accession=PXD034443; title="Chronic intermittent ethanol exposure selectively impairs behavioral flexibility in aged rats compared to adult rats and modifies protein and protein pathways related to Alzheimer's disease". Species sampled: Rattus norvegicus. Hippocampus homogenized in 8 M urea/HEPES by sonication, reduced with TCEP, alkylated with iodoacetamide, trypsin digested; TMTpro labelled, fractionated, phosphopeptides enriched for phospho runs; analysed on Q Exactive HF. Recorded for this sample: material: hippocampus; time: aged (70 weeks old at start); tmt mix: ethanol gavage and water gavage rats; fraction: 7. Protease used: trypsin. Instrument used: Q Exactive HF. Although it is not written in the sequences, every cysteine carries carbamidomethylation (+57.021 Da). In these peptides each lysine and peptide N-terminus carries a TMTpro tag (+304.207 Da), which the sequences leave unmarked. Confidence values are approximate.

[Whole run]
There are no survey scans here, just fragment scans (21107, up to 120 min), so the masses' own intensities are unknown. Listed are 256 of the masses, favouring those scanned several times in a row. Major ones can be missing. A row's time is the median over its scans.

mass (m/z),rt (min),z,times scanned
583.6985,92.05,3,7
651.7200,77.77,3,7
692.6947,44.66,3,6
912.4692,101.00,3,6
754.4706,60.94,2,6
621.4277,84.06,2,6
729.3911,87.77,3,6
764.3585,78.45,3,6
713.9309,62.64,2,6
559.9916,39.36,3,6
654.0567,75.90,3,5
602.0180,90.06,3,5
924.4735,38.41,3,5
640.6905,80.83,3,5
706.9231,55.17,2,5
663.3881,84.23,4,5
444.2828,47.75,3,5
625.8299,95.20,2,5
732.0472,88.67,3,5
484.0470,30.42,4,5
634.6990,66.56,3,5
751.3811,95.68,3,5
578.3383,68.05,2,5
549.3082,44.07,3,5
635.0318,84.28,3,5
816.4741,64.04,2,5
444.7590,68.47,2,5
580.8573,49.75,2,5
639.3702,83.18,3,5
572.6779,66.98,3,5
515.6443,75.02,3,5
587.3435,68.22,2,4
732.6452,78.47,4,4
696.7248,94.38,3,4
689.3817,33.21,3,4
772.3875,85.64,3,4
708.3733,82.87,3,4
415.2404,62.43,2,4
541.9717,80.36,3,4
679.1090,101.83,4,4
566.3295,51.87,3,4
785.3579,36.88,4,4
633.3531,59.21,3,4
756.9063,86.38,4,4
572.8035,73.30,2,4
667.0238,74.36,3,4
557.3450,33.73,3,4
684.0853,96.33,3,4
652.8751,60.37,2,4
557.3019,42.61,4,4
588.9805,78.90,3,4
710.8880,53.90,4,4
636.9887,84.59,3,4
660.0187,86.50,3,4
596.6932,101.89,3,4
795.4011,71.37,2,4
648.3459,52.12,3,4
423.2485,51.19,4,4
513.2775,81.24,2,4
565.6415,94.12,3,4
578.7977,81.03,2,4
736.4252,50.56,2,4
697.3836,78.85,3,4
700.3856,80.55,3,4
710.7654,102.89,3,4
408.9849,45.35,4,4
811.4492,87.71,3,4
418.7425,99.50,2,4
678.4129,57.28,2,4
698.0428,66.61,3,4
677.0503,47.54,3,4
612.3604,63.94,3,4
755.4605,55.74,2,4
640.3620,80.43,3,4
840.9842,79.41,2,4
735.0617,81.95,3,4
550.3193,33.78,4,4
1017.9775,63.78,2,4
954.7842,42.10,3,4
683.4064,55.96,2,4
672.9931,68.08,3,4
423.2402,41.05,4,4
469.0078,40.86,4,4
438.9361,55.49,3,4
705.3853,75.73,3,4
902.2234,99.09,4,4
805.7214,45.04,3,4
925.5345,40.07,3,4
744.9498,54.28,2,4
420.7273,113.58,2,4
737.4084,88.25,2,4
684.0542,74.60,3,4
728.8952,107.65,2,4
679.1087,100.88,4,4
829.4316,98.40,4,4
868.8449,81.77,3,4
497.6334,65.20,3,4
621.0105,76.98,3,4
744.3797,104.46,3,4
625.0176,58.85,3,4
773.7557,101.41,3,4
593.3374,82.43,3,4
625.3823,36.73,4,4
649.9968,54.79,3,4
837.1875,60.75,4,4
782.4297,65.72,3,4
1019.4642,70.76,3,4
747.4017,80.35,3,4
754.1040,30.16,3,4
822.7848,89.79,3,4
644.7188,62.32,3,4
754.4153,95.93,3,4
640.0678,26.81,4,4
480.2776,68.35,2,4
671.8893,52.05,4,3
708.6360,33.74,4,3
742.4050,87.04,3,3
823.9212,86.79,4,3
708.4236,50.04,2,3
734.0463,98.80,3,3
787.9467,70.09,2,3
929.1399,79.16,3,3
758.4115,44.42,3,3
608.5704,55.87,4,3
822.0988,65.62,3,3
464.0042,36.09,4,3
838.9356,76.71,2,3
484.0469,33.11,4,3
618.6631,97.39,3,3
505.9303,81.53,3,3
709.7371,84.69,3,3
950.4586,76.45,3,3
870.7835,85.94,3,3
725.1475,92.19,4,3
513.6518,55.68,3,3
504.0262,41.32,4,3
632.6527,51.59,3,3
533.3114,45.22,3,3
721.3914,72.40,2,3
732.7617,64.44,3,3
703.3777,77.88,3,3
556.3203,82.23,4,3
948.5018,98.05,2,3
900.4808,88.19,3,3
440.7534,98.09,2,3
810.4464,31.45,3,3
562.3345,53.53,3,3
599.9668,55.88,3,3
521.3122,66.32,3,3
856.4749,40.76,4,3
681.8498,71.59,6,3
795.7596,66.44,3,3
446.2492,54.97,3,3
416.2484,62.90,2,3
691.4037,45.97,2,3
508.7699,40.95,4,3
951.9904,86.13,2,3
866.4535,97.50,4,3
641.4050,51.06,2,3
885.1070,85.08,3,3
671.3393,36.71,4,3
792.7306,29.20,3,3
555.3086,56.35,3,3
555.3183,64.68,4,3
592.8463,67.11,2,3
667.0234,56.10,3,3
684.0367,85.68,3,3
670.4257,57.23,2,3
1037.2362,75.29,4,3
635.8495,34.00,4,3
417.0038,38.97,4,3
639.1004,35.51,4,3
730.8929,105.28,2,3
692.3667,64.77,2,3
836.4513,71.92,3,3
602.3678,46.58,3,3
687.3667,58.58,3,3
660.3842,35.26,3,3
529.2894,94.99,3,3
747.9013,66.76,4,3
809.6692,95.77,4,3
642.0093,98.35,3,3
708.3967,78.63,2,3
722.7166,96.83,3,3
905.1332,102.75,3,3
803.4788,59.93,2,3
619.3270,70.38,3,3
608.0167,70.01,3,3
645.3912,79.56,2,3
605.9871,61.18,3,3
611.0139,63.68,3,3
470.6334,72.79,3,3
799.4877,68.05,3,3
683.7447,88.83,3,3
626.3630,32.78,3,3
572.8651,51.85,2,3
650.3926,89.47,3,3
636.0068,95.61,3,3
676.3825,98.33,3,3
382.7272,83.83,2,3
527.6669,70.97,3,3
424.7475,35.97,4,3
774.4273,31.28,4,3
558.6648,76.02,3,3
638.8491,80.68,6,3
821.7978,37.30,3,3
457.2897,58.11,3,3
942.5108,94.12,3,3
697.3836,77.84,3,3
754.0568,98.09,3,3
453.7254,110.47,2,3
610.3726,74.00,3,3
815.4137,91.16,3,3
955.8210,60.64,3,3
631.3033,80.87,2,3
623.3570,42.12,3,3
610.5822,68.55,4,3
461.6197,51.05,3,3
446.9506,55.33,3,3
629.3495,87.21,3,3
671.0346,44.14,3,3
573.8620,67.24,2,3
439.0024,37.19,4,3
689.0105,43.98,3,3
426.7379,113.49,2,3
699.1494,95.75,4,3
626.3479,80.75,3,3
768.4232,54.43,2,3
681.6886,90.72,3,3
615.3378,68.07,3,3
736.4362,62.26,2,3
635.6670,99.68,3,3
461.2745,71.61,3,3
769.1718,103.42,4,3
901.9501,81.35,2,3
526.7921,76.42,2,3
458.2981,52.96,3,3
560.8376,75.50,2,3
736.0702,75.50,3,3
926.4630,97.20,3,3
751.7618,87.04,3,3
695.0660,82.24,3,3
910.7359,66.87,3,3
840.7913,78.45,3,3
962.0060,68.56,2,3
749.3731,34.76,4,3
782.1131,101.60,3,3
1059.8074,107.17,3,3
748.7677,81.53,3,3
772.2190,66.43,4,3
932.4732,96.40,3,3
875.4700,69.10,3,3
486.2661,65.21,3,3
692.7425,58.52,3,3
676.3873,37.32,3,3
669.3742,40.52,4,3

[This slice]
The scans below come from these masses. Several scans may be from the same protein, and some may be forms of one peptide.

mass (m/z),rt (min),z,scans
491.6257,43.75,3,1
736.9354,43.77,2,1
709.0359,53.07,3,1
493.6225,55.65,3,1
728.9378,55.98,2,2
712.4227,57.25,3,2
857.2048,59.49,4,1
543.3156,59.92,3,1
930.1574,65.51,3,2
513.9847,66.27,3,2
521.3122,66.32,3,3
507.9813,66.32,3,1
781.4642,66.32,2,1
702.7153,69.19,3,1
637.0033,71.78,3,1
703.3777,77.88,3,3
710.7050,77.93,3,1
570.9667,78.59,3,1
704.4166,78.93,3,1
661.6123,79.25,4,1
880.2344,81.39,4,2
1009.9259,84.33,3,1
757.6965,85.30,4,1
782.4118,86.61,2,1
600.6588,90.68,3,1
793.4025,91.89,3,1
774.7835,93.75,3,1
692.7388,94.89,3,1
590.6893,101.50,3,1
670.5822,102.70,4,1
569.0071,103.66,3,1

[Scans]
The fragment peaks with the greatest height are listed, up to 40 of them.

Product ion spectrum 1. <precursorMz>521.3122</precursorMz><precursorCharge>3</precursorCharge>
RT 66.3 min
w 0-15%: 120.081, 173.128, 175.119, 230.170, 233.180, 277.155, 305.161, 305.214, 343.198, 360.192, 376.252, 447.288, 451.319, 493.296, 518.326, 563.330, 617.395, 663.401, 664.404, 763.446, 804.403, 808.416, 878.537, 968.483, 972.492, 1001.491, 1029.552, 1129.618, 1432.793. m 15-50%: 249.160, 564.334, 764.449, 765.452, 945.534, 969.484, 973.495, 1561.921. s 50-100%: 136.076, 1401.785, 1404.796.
Assignment: AAAVPVEFK with a sodium ion in place of a proton (+21.982 Da); the site is not settled (tentative, 40%); or another sequence or form (tentative, 60%)
Source protein: Isocitrate dehydrogenase [NAD] subunit beta, mitochondrial (Idh3B, Q68FX0), if the peptide is right
Matched peaks: 1561.921 prec, 945.534 y5, 518.326 b3, 617.395 b4, 305.214 whole tag, 376.252 b1, 120.081 immonium F, 447.288 b2, 451.319 y1

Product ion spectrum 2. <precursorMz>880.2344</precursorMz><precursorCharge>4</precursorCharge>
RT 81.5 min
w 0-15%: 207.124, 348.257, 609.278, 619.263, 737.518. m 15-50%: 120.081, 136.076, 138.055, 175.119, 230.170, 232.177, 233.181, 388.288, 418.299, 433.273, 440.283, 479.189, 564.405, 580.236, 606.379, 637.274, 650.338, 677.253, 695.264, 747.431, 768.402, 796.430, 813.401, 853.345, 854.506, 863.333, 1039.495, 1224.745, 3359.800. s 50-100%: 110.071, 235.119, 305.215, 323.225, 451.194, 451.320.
Assignment: KFPNQEEFKDMIEDAGFQK (tentative, 60%); or another sequence or form (tentative, 40%)
Source protein: 2-methoxy-6-polyprenyl-1,4-benzoquinol methylase, mitochondrial (Coq5, Q4G064), if the peptide is right
Matched peaks: 451.320 y1, 305.215 whole tag, 120.081 immonium F, 854.506 y5, 737.518 b1

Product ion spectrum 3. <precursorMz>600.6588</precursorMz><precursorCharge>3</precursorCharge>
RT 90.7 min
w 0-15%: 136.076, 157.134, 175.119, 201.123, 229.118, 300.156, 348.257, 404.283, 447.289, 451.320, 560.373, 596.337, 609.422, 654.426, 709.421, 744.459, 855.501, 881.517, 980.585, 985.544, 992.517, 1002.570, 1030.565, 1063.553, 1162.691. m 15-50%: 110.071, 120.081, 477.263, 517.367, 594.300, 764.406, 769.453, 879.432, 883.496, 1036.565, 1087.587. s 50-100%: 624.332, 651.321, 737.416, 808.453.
Assignment: GDFLALDLGGTNFR (confident, 99%)
Source protein: Hexokinase-1 (Hk1, P05708) (or a close relative)
Matched peaks: 624.332 b3, 651.321 y6, 737.416 b4, 808.453 b5, 120.081 immonium F, 879.432 y8, 764.406 y7, 477.263 b2, 594.300 y5, 1036.565 b7, 992.517 y9, 175.119 y1, 709.421 a4, 201.123 internal LD-CO, 1063.553 y10, 300.156 internal ALD, 229.118 internal LD, 596.337 a3

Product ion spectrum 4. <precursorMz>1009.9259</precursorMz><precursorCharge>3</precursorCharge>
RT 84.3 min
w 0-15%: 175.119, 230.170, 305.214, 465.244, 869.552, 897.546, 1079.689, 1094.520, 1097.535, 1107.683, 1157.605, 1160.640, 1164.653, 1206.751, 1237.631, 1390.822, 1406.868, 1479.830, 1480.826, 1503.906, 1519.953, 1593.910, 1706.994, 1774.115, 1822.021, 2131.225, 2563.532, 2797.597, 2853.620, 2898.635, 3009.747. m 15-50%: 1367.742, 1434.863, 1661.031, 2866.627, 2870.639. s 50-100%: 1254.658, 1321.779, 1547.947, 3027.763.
Assignment: CKVPVDQASESLLKSK with a sodium ion in place of a proton (+21.982 Da); the site is not settled (doubtful, 30%); or another sequence or form (leaning, 70%)
Source protein: G protein nucleolar 3 like (Gnl3l, D3ZMZ9), if the peptide is right
Matched peaks: 3027.763 prec, 1434.863 y7, 897.546 b2, 1593.910 b9, 2131.225 y14, 465.244 b1, 869.552 a2, 305.214 whole tag, 2563.532 y15, 1503.906 y8-H2O

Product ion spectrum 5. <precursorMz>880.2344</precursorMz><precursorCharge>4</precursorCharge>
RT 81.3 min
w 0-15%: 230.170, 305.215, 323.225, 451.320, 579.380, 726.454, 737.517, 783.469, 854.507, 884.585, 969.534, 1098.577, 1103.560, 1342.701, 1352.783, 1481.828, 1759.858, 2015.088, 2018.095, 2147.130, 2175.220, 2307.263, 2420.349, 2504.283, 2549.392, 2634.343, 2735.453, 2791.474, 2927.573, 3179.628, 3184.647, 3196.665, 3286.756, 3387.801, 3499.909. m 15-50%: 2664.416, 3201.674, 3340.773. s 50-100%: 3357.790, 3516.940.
Assignment: KFPNQEEFKDMIEDAGFQK (confident, 99%)
Source protein: 2-methoxy-6-polyprenyl-1,4-benzoquinol methylase, mitochondrial (Coq5, Q4G064)
Matched peaks: 2664.416 b14, 451.320 y1, 884.585 b2, 854.507 y5, 783.469 y4, 2307.263 b11, 2634.343 y17, 2735.453 b15, 1098.577 y7, 579.380 y2, 737.517 b1, 2420.349 b12, 2549.392 b13, 305.215 whole tag, 969.534 y6, 726.454 y3, 1481.828 b7, 1342.701 y9, 1352.783 b6

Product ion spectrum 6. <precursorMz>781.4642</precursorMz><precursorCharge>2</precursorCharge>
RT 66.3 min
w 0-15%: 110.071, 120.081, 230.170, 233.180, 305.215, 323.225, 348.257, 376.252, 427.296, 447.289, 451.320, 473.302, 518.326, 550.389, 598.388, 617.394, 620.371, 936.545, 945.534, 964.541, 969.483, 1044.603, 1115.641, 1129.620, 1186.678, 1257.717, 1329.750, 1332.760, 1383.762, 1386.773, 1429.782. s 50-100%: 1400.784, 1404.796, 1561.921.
Assignment: AAAVPVEFK with a sodium ion in place of a proton (+21.982 Da); the site is not settled (tentative, 40%); or another sequence or form (tentative, 60%)
Source protein: Isocitrate dehydrogenase [NAD] subunit beta, mitochondrial (Idh3B, Q68FX0), if the peptide is right
Matched peaks: 1561.921 prec, 945.534 y5, 1186.678 y8, 617.394 b4, 451.320 y1, 964.541 b7, 120.081 immonium F, 518.326 b3, 376.252 b1, 1115.641 y7, 305.215 whole tag, 1044.603 y6, 447.289 b2, 936.545 a7, 598.388 y2, 348.257 a1

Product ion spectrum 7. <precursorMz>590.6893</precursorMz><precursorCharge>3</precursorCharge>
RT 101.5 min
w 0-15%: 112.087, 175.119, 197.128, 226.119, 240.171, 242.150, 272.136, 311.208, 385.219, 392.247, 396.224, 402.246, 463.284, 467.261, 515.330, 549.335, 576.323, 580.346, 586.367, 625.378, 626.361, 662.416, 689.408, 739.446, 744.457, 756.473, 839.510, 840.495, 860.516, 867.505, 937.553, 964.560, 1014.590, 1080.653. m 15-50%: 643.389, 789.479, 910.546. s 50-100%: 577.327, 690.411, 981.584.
Assignment: SANLVAAT[Dehydrated]LGAILNR (fairly confident, 85%); or another sequence or form (doubtful, 15%)
Source protein: Hexokinase-1 (Hk1, P05708)
Matched peaks: 577.327 b3, 690.411 b4, 981.584 y10, 910.546 y9, 643.389 y6, 789.479 b5, 662.416 a4, 463.284 b2, 1080.653 y11, 860.516 b6, 549.335 a3, 626.361 y6-NH3, 392.247 b1, 175.119 y1, 197.128 internal T[Dehydrated]L, 964.560 y10-NH3, 586.367 y5, 756.473 y7, 515.330 y4, 402.246 y3, 242.150 internal VAA, 272.136 y2-NH3, 839.510 y8, 112.087 immonium R-NH3, 1014.590 b8, 385.219 y3-NH3, 226.119 internal AAT[Dehydrated], 739.446 y7-NH3

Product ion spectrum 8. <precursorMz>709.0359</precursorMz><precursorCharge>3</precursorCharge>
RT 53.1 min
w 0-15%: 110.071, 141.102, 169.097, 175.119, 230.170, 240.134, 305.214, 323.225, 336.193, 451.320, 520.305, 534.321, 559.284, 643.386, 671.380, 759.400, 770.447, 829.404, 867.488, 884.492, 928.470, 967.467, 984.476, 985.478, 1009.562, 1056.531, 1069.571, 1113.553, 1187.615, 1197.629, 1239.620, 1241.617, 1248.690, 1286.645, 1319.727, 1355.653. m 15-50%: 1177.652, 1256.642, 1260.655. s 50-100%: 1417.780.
Assignment: TQHVNQGQVFQMTFR (confident, 99%)
Source protein: Astrotactin-2 (Astn2, A0A096MK06)
Matched peaks: 110.071 immonium H, 534.321 b2, 1355.653 y11, 1113.553 y9, 336.193 b3++, 1241.617 y10, 829.404 y6, 671.380 b3, 643.386 a3, 928.470 y7, 770.447 b4, 884.492 b5, 305.214 whole tag, 1056.531 y8, 175.119 y1, 1197.629 b8, 1069.571 b7

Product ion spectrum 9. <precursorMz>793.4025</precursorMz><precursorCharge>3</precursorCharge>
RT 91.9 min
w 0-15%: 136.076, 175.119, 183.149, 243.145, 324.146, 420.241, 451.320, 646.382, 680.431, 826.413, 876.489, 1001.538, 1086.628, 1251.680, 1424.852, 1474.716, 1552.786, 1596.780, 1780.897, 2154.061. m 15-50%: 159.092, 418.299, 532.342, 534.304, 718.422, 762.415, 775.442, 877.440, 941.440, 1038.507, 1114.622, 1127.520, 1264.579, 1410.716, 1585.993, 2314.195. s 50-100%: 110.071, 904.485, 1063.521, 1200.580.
Assignment: LNWGEPIHWDLDM[Oxidation]YIR (confident, 99%)
Source protein: NADH dehydrogenase [ubiquinone] 1 beta subcomplex subunit 8, mitochondrial (Ndufb8, B2RYS8)
Matched peaks: 904.485 b5, 110.071 immonium H, 1063.521 y8-CH4SO, 1200.580 y9-CH4SO, 877.440 y7-CH4SO, 1410.716 y11-CH4SO, 1114.622 b7, 1127.520 y8, 775.442 b4, 534.304 y4-CH4SO, 1264.579 y9, 762.415 y6-CH4SO, 532.342 b2, 941.440 y7, 159.092 immonium W, 718.422 b3, 418.299 b1, 175.119 y1, 1001.538 b6, 1474.716 y11, 1251.680 b8, 1780.897 b12, 1552.786 b10, 1596.780 y13-CH4SO, 1086.628 a7, 876.489 a5, 826.413 y6, 136.076 immonium Y, 324.146 internal HW

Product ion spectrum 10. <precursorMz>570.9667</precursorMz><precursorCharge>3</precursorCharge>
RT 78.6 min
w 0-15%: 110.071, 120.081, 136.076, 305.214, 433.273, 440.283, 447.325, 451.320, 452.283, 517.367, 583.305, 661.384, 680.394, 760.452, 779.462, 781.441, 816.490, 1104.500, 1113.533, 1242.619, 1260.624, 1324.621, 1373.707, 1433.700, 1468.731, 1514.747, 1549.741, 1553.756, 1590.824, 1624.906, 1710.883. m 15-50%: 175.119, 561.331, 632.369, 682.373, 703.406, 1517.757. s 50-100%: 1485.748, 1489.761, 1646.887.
Assignment: no confident match

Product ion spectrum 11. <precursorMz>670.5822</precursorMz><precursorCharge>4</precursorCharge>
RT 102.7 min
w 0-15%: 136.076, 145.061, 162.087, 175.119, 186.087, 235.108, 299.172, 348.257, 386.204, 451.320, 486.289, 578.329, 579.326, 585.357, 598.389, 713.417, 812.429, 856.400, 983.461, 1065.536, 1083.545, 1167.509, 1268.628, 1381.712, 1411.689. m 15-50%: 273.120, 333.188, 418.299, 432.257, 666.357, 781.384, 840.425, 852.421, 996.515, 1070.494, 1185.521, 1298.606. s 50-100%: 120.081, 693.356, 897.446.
Assignment: LCDFGVSGQLIDSMAN[Deamidated]SFVGTR (confident, 99%)
Source protein: Dual specificity mitogen-activated protein kinase kinase 1 (Map2k1, Q01986) (or a close relative)
Matched peaks: 897.446 b5, 120.081 immonium F, 693.356 b3, 852.421 y8, 1185.521 y11, 781.384 y7, 996.515 b6, 666.357 y6, 840.425 b4, 1070.494 y10, 273.120 internal SGQ, 432.257 y4, 333.188 y3, 418.299 b1, 1298.606 y12, 579.326 y5, 983.461 y9, 1083.545 b7, 578.329 b2, 1381.712 b10, 386.204 internal SGQL, 1268.628 b9, 186.087 internal GQ, 175.119 y1, 1167.509 y11-H2O, 145.061 internal SG, 1411.689 y13, 299.172 internal GQL, 812.429 a4, 235.108 internal SF, 1065.536 b7-H2O

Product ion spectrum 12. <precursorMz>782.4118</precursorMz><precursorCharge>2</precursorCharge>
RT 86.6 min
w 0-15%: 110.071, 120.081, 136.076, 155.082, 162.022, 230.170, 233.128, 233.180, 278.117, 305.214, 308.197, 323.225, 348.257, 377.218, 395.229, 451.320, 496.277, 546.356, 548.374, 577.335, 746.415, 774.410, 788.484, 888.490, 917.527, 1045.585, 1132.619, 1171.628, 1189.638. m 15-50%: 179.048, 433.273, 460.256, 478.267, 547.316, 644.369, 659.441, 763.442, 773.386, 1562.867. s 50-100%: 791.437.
Assignment: QNPFPPLSTVC (confident, 99%)
Source protein: PCI domain-containing protein 2 (rCG_43182, A6IWJ8)
Matched peaks: 791.437 b4, 547.316 b2, 763.442 a4, 179.048 y1, 773.386 y7, 433.273 b1, 644.369 b3, 308.197 internal PPL, 120.081 immonium F, 278.117 y2, 305.214 whole tag, 395.229 internal PPLS, 888.490 b5, 496.277 internal PPLST, 774.410 b4-NH3

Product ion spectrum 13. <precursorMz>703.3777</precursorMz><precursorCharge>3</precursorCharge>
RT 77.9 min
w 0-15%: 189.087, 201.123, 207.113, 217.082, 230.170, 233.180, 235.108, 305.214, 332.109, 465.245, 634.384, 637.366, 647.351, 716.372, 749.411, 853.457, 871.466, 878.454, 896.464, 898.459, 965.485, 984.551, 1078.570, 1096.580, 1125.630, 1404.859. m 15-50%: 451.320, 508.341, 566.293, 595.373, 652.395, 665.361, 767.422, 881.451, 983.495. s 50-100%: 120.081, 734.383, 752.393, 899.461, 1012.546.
Assignment: CTVSFLLSEDGSGK (confident, 99%)
Source protein: Hexokinase-1 (Hk1, P05708)
Matched peaks: 899.461 b5, 734.383 b4-H2O, 1012.546 b6, 752.393 b4, 120.081 immonium F, 881.451 b5-H2O, 508.341 y2, 652.395 y4, 767.422 y5, 665.361 b3, 983.495 y7, 595.373 y3, 566.293 b2, 451.320 y1, 871.466 a5, 896.464 y6, 1125.630 b7, 465.245 b1, 637.366 a3, 965.485 y7-H2O, 647.351 b3-H2O, 217.082 internal SE, 749.411 y5-H2O, 878.454 y6-H2O, 634.384 y4-H2O, 984.551 a6, 189.087 internal SE-CO, 332.109 internal SED, 1096.580 y8, 305.214 whole tag, 207.113 internal SF-CO, 201.123 internal TV, 235.108 internal SF, 1078.570 y8-H2O

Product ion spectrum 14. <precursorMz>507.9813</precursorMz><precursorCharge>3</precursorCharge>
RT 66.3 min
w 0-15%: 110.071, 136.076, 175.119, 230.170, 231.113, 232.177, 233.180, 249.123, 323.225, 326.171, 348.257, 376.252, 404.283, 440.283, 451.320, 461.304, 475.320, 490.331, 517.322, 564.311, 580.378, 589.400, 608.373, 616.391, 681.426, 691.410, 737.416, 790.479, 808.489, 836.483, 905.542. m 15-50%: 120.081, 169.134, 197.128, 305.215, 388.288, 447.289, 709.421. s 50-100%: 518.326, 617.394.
Assignment: AAAVPVE[Dehydrated]FK (leaning, 75%); or another sequence or form (doubtful, 25%)
Source protein: Isocitrate dehydrogenase [NAD] subunit beta, mitochondrial (Idh3B, Q68FX0), if the peptide is right
Matched peaks: 518.326 b3, 617.394 b4, 709.421 y3, 169.134 internal VP-CO, 447.289 b2, 305.215 whole tag, 197.128 internal VP, 120.081 immonium F, 376.252 b1, 589.400 a4, 490.331 a3, 451.320 y1, 905.542 y5, 580.378 y2-H2O, 808.489 y4, 790.479 y4-H2O, 348.257 a1, 691.410 y3-H2O

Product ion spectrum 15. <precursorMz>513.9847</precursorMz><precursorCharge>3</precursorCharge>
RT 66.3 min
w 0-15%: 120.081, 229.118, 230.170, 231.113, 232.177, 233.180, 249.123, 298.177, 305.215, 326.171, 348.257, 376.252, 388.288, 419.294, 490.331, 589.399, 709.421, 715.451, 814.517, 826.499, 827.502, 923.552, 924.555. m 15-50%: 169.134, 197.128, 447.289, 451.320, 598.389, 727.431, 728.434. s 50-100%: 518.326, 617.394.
Assignment: AAAVPVEFK (confident, 99%)
Source protein: Isocitrate dehydrogenase [NAD] subunit beta, mitochondrial (Idh3B, Q68FX0)
Matched peaks: 518.326 b3, 617.394 b4, 598.389 y2, 451.320 y1, 169.134 internal VP-CO, 447.289 b2, 727.431 y3, 197.128 internal VP, 326.171 internal PVE, 589.399 a4, 120.081 immonium F, 376.252 b1, 709.421 y3-H2O, 490.331 a3, 924.555 b7-H2O, 826.499 y4, 305.215 whole tag, 348.257 a1, 923.552 y5, 419.294 a2, 229.118 internal VE

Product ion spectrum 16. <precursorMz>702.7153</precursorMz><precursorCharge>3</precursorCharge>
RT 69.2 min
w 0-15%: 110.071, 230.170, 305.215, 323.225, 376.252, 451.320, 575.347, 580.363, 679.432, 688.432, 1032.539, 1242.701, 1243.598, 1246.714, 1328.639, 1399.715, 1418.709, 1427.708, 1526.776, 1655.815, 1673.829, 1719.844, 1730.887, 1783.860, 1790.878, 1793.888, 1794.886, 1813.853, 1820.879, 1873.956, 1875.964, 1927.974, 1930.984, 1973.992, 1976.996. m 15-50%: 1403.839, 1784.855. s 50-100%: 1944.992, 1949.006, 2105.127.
Assignment: no confident match

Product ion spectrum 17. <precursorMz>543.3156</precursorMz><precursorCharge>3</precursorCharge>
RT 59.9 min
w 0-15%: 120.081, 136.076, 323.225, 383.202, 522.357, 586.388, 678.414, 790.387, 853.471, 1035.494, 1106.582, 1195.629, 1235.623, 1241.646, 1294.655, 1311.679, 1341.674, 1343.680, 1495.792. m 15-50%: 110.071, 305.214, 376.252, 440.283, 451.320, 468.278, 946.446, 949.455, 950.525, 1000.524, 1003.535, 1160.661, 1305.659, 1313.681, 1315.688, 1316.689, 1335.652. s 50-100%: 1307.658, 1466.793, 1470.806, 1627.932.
Assignment: YPIPPPDAK, carrying a sodium ion in place of a proton (+21.982 Da) at an undetermined site (fairly confident, 90%)
Source protein: Dual specificity mitogen-activated protein kinase kinase 1 (Map2k1, Q01986) (or a close relative)
Matched peaks: 1627.932 prec, 468.278 b1, 950.525 y6, 1160.661 y8, 451.320 y1, 440.283 a1, 305.214 whole tag, 678.414 b3, 1106.582 b7, 136.076 immonium Y, 853.471 y5, 522.357 y2

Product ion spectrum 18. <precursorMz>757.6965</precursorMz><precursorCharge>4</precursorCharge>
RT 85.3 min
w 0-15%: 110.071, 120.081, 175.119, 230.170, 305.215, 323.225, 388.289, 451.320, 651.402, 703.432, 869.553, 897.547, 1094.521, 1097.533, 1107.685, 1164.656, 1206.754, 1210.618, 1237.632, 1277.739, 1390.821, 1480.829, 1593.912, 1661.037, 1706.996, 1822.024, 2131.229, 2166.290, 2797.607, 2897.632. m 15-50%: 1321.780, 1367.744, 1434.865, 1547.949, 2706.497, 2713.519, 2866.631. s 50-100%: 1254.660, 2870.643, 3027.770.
Assignment: unknown

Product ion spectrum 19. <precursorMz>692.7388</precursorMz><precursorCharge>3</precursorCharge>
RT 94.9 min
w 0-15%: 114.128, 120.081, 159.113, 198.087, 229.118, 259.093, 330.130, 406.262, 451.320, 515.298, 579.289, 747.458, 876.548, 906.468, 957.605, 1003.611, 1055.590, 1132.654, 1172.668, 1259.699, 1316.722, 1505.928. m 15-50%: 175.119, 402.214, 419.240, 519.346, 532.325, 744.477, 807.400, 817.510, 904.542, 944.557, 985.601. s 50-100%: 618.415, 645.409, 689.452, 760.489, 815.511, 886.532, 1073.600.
Assignment: TIVAAGSVEEAVILPFR (confident, 99%)
Source protein: SH3 and multiple ankyrin repeat domains protein 2 (Shank2, Q9QX74)
Matched peaks: 689.452 b4, 886.532 b7-H2O, 815.511 y7, 618.415 b3, 645.409 y5, 1073.600 y9, 760.489 b5, 744.477 y6, 904.542 b7, 419.240 y3, 532.325 y4, 944.557 y8, 985.601 b8-H2O, 519.346 b2, 402.214 y3-NH3, 817.510 b6, 175.119 y1, 1003.611 b8, 259.093 internal EE, 120.081 immonium F, 1132.654 b9, 406.262 b1, 1172.668 y10, 1316.722 y12, 876.548 a7, 229.118 internal VE, 1055.590 y9-H2O, 1259.699 y11, 330.130 internal EEA, 515.298 y4-NH3

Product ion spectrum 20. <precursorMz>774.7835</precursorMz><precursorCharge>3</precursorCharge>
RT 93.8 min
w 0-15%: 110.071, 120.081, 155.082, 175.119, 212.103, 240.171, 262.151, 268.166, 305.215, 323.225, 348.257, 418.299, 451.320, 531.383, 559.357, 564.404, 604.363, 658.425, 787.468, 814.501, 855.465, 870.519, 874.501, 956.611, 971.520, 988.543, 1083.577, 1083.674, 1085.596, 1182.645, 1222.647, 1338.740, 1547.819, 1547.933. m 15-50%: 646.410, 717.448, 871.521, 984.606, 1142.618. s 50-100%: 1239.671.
Assignment: LLDAPGIVPGPNSEVGTILR (confident, 99%)
Source protein: G protein nucleolar 3 like (Gnl3l, D3ZMZ9)
Matched peaks: 1239.671 y12, 871.521 b6, 717.448 b4, 646.410 b3, 984.606 b7, 1142.618 y11, 1085.596 y10, 155.082 internal PG, 874.501 y8, 658.425 y6, 418.299 b1, 1083.674 b8, 559.357 y5, 988.543 y9, 956.611 a7, 1222.647 y12-NH3, 787.468 y7, 175.119 y1, 531.383 b2, 1338.740 y13, 305.215 whole tag, 212.103 internal PN, 268.166 internal PGI, 971.520 y9-NH3, 814.501 b5

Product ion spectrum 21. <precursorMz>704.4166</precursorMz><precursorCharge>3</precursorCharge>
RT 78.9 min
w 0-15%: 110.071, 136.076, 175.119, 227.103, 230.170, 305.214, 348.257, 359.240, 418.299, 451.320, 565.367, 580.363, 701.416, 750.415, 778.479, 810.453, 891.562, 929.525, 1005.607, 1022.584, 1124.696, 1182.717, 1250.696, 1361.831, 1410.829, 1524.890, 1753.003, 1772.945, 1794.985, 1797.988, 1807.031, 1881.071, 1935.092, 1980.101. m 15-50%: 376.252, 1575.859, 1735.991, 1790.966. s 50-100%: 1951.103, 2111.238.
Assignment: APLDLDKYVEIAR (confident, 99%)
Source protein: Serine/threonine-protein phosphatase 6 catalytic subunit (Ppp6c, Q64620)
Matched peaks: 2111.238 prec, 1735.991 y12, 376.252 b1, 1410.829 y9, 1182.717 y7, 701.416 b4, 175.119 y1, 1753.003 b10, 1361.831 b7, 305.214 whole tag, 348.257 a1, 929.525 b6, 1524.890 b8, 359.240 y3, 136.076 immonium Y, 750.415 y6
Another precursor seems to contribute: IFVGGLNPEATEEK (3+, m/z 704.73): 451.320 y1, 565.367 b2, 580.363 y2, 778.479 b5, 810.453 y4, 891.562 b6, 1005.607 b7

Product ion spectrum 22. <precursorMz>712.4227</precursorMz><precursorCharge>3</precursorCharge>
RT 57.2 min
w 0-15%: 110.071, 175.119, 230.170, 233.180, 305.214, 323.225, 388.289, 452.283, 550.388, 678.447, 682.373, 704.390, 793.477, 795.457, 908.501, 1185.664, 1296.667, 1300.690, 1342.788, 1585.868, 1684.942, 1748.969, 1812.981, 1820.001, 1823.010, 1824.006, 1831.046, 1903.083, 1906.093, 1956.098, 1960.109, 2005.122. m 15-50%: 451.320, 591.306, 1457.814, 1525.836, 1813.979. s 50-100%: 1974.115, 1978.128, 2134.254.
Assignment: FTELKDDQVK (confident, 99%)
Source protein: Hexokinase-1 (Hk1, P05708)
Matched peaks: 451.320 y1, 1457.814 b7, 678.447 y3, 305.214 whole tag, 1342.788 b6, 1684.942 b9, 452.283 b1, 908.501 y5, 1585.868 b8, 682.373 b3, 793.477 y4, 550.388 y2, 795.457 b4

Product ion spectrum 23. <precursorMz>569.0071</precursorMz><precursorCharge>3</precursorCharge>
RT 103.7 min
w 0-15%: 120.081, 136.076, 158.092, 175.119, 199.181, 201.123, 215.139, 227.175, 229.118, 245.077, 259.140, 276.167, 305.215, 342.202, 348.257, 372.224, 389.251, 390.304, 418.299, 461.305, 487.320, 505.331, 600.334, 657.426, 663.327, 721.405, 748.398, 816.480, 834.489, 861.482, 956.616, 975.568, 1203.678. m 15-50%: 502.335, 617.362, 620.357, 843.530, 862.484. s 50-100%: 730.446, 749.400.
Assignment: LSDEILIDILTR (confident, 99%)
Source protein: Hexokinase-1 (Hk1, P05708)
Matched peaks: 749.400 b4, 730.446 y6, 617.362 y5, 862.484 b5, 843.530 y7, 502.335 y4, 620.357 b3, 721.405 a4, 975.568 b6, 175.119 y1, 418.299 b1, 199.181 internal IL-CO, 389.251 y3, 834.489 a5, 342.202 internal LID, 276.167 y2, 259.140 y2-NH3, 505.331 b2, 229.118 internal ID, 372.224 y3-NH3, 201.123 internal ID-CO, 227.175 internal IL, 956.616 y8, 305.215 whole tag, 158.092 y1-NH3, 390.304 a1, 245.077 internal DE, 1203.678 b8, 215.139 internal LT, 600.334 y5-NH3, 487.320 b2-H2O

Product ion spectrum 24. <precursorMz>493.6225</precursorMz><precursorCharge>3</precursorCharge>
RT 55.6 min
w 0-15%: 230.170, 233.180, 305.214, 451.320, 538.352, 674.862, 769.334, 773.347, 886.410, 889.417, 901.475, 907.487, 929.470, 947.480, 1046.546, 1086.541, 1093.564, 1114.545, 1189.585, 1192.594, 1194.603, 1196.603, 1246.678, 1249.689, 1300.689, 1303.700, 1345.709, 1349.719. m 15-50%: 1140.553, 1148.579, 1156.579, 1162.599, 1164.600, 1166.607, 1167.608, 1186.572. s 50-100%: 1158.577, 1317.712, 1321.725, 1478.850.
Assignment: not identified

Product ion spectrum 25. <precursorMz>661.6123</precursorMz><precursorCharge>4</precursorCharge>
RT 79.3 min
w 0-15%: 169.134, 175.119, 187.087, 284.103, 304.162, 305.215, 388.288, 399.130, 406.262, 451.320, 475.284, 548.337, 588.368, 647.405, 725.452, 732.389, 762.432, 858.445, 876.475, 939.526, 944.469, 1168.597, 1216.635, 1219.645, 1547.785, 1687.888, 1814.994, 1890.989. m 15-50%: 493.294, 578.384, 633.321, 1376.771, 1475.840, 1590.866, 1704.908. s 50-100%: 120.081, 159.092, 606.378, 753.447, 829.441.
Assignment: TSIFWNDVKDPVSIEER (confident, 99%)
Source protein: Eukaryotic translation initiation factor 3 subunit B (Eif3b, Q4G061)
Matched peaks: 829.441 y7, 753.447 b4, 159.092 immonium W, 606.378 b3, 120.081 immonium F, 1376.771 y9, 1704.908 y12, 493.294 b2, 633.321 y5, 1590.866 y11, 1475.840 y10, 578.384 a3, 944.469 y8, 548.337 internal KD, 1890.989 y13, 725.452 a4, 304.162 y2, 588.368 b3-H2O, 175.119 y1, 647.405 internal DVK, 762.432 internal DVKD, 1168.597 b7, 732.389 y6, 1687.888 y12-NH3, 305.215 whole tag, 939.526 b5, 475.284 b2-H2O, 1814.994 b10, 406.262 b1

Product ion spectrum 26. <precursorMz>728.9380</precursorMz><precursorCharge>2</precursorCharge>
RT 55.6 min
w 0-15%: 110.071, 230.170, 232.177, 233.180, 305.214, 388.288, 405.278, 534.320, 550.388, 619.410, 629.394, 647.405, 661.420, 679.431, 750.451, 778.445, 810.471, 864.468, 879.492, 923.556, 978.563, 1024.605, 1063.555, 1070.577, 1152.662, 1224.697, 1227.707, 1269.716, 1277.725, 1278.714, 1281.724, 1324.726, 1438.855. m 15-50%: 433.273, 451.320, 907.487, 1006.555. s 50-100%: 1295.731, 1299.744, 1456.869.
Assignment: QTLMEVK (confident, 99%)
Source protein: Hexokinase-1 (Hk1, P05708)
Matched peaks: 1456.869 prec, 907.487 b5, 451.320 y1, 1006.555 b6, 433.273 b1, 778.445 b4, 647.405 b3, 810.471 y4, 1024.605 y6, 550.388 y2, 534.320 b2, 679.431 y3, 923.556 y5, 305.214 whole tag, 619.410 a3, 405.278 a1, 879.492 a5, 629.394 b3-H2O, 750.451 a4, 978.563 a6, 661.420 y3-H2O

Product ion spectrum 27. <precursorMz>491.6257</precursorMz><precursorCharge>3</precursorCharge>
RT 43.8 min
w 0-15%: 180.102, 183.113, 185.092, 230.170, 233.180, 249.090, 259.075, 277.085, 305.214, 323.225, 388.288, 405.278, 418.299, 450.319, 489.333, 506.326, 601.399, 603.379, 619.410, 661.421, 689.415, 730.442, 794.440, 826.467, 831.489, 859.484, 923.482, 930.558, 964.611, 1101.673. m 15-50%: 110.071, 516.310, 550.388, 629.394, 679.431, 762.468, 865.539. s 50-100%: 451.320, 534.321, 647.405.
Relative to scan 26, this peptide measures about 15.99 Da heavier. Shared peaks include scan 26's b2, b3, y1, y2 and y3. Shifted by that mass: that scan's b4 to 794.440, b5 to 923.482, y4 to 826.467.
Assignment: QTLM[Oxidation]EVK (confident, 99%)
Source protein: Hexokinase-1 (Hk1, P05708)
Matched peaks: 451.320 y1, 534.321 b2, 647.405 b3, 550.388 y2, 516.310 b2-H2O, 679.431 y3, 762.468 y4-CH4SO, 629.394 b3-H2O, 619.410 a3, 305.214 whole tag, 277.085 internal M[Oxidation]E, 506.326 a2, 859.484 b5-CH4SO, 794.440 b4, 661.421 y3-H2O, 826.467 y4, 923.482 b5, 259.075 internal M[Oxidation]E-H2O, 730.442 b4-CH4SO, 249.090 internal M[Oxidation]E-CO, 405.278 a1

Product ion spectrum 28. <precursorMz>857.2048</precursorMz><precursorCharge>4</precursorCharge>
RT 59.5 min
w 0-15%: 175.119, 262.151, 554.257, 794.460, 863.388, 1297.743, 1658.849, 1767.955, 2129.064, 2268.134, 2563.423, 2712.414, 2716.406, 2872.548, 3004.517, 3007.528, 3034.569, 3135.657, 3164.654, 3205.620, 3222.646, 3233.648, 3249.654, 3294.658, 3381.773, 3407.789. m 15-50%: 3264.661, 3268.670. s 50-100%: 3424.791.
Assignment: STTVTFTVRPGTSQPITLQSRPPDYESR (fairly confident, 90%)
Source protein: SH3 and multiple ankyrin repeat domains protein 2 (Shank2, Q9QX74)
Matched peaks: 2872.548 b24, 3164.654 b26, 2129.064 y19, 262.151 y2, 554.257 y4, 1767.955 b14, 863.388 y7, 2563.423 b21, 1297.743 b9, 2268.134 y20-NH3, 175.119 y1, 3034.569 y27, 794.460 b5, 1658.849 y14

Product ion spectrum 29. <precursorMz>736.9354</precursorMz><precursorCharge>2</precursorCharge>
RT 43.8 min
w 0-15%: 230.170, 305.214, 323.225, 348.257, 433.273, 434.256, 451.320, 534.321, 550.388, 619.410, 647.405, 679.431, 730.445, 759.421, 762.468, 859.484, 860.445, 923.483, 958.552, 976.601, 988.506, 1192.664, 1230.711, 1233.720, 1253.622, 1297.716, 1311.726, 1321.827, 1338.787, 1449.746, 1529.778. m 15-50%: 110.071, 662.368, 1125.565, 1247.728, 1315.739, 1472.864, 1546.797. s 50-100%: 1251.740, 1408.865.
The same neutral mass as scan 27, in a different charge state and at about the same time. The peaks in common include scan 27's b2, b3, b5, y1, y2 and y3.
Assignment: QTLM[Oxidation]EVK (fairly confident, 90%)
Source protein: Hexokinase-1 (Hk1, P05708)
Matched peaks: 1472.864 prec, 451.320 y1, 433.273 b1, 859.484 b5-CH4SO, 762.468 y4-CH4SO, 958.552 b6-CH4SO, 647.405 b3, 976.601 y6-CH4SO, 534.321 b2, 550.388 y2, 305.214 whole tag, 679.431 y3, 923.483 b5, 730.445 b4-CH4SO, 619.410 a3

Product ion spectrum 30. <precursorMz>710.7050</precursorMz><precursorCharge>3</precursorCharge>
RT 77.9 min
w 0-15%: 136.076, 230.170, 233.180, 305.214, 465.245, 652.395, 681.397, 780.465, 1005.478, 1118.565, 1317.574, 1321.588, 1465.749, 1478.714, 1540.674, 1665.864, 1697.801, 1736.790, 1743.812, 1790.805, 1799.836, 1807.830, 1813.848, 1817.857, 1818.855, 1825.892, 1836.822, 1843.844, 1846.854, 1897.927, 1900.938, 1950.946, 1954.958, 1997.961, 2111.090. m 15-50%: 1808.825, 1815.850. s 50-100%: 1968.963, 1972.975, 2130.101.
Assignment: CTVSFLLSEDGSGK + a sodium ion in place of a proton (+21.982 Da) (site open) (tentative, 40%); or another sequence or form (tentative, 60%)
Source protein: Hexokinase-1 (Hk1, P05708), if the peptide is right
Matched peaks: 2130.101 prec, 1478.714 b10, 652.395 y4, 1465.749 y11, 305.214 whole tag, 465.245 b1, 1005.478 y7, 1118.565 y8, 1665.864 y13

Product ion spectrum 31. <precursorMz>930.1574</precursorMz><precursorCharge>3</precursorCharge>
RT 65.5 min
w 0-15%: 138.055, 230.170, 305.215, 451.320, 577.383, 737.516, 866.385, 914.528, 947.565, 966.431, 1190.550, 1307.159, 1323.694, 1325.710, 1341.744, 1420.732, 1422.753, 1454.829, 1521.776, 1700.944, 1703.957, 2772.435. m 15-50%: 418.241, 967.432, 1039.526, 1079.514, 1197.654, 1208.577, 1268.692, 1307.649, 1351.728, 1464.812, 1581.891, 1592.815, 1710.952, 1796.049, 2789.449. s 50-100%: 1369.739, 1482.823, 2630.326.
Assignment: KACNDATLVQITSNMDSVGR (fairly confident, 90%)
Source protein: Guanine nucleotide-binding protein subunit beta-4 (Gnb4, O35353)
Matched peaks: 1369.739 b7, 1482.823 b8, 1197.654 b5, 1581.891 b9, 1079.514 y10, 1268.692 b6, 418.241 y4, 1351.728 b7-H2O, 1464.812 b8-H2O, 1190.550 y11-NH3, 966.431 y9, 1454.829 a8, 1341.744 a7, 305.215 whole tag, 737.516 b1

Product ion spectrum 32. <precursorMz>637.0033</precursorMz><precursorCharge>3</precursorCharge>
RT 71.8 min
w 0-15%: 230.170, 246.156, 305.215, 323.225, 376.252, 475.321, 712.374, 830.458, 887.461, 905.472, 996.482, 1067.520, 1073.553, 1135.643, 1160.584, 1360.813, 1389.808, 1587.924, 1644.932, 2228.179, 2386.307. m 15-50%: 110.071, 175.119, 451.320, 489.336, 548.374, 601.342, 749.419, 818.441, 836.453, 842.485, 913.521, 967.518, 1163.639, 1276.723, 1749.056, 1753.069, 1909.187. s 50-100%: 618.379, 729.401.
Assignment: ALEMSCAIQNQLAR (confident, 99%)
Source protein: SH3 domain-binding protein 1 (Sh3bp1, D3ZFJ3)
Matched peaks: 618.379 b3, 729.401 y6, 842.485 y7, 749.419 b4, 913.521 y8, 601.342 y5, 489.336 b2, 818.441 b5-H2O, 836.453 b5, 175.119 y1, 376.252 b1, 712.374 y6-NH3, 1073.553 y9, 1067.520 b7, 1160.584 y10, 305.215 whole tag, 246.156 y2, 996.482 b6

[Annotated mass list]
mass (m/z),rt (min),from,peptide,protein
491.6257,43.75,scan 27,QTLM[Oxidation]EVK,Hk1
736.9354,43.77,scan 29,QTLM[Oxidation]EVK,Hk1
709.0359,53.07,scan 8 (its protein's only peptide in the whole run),TQHVNQGQVFQMTFR,Astn2 (rests on one peptide)
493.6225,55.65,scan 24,not assigned,-
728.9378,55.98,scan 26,QTLMEVK,Hk1
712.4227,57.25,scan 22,FTELKDDQVK,Hk1
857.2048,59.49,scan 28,STTVTFTVRPGTSQPITLQSRPPDYESR,Shank2
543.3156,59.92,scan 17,"YPIPPPDAK plus a sodium ion in place of a proton (+21.982 Da), site not determined",Map2k1 (or a close relative)
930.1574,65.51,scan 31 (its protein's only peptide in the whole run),KACNDATLVQITSNMDSVGR,Gnb4 (rests on one peptide)
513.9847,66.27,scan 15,AAAVPVEFK,Idh3B
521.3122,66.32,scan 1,"AAAVPVEFK and a sodium ion in place of a proton (+21.982 Da), position not fixed by the fragments (only a guess)","Idh3B, if the peptide is right"
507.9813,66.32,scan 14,AAAVPVE[Dehydrated]FK (uncertain),"Idh3B, if the peptide is right"
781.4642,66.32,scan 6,AAAVPVEFK with a sodium ion in place of a proton (+21.982 Da); the site is not settled (only a guess),"Idh3B, if the peptide is right"
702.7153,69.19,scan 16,not assigned,-
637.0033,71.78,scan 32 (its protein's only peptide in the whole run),ALEMSCAIQNQLAR,Sh3bp1 (rests on one peptide)
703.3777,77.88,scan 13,CTVSFLLSEDGSGK,Hk1
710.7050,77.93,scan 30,CTVSFLLSEDGSGK with a sodium ion in place of a proton (+21.982 Da) (unlocalised) (only a guess),"Hk1, if the peptide is right"
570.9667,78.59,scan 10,not assigned,-
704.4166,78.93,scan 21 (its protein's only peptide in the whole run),APLDLDKYVEIAR,Ppp6c (rests on one peptide)
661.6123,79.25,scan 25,TSIFWNDVKDPVSIEER,Eif3b
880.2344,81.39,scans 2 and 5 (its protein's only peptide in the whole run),KFPNQEEFKDMIEDAGFQK,Coq5 (rests on one peptide)
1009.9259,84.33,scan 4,CKVPVDQASESLLKSK with a sodium ion in place of a proton (+21.982 Da); the site is not settled (only a guess),"Gnl3l, if the peptide is right"
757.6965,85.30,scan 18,not assigned,-
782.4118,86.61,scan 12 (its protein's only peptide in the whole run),QNPFPPLSTVC,PCI domain-containing protein 2 (A6IWJ8) (rests on one peptide)
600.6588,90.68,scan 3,GDFLALDLGGTNFR,Hk1 (or a close relative)
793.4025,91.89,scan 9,LNWGEPIHWDLDM[Oxidation]YIR,Ndufb8
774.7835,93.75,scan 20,LLDAPGIVPGPNSEVGTILR,Gnl3l
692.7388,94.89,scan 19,TIVAAGSVEEAVILPFR,Shank2
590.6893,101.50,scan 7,SANLVAAT[Dehydrated]LGAILNR,Hk1
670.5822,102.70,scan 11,LCDFGVSGQLIDSMAN[Deamidated]SFVGTR,Map2k1 (or a close relative)
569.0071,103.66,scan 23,LSDEILIDILTR,Hk1

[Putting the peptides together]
- Scans 3, 7, 13, 22, 23, 26, 27 and 29: 6 peptides of Hexokinase-1 (Hk1, P05708). These scans cover residues 11-20, 31-42, 382-396, 482-488, 526-539 and 886-899 of its 918 residues. 1 of the peptides could also come from a close relative. Scan 30 may belong here too.
- Scans 11 and 17: 2 peptides of Dual specificity mitogen-activated protein kinase kinase 1 (Map2k1, Q01986). These scans cover residues 206-227 and 261-269 of its 393 residues. Each could also come from a close relative.
- Scans 19 and 28: 2 peptides of SH3 and multiple ankyrin repeat domains protein 2 (Shank2, Q9QX74). These scans cover residues 999-1015 and 1298-1325 of its 1474 residues.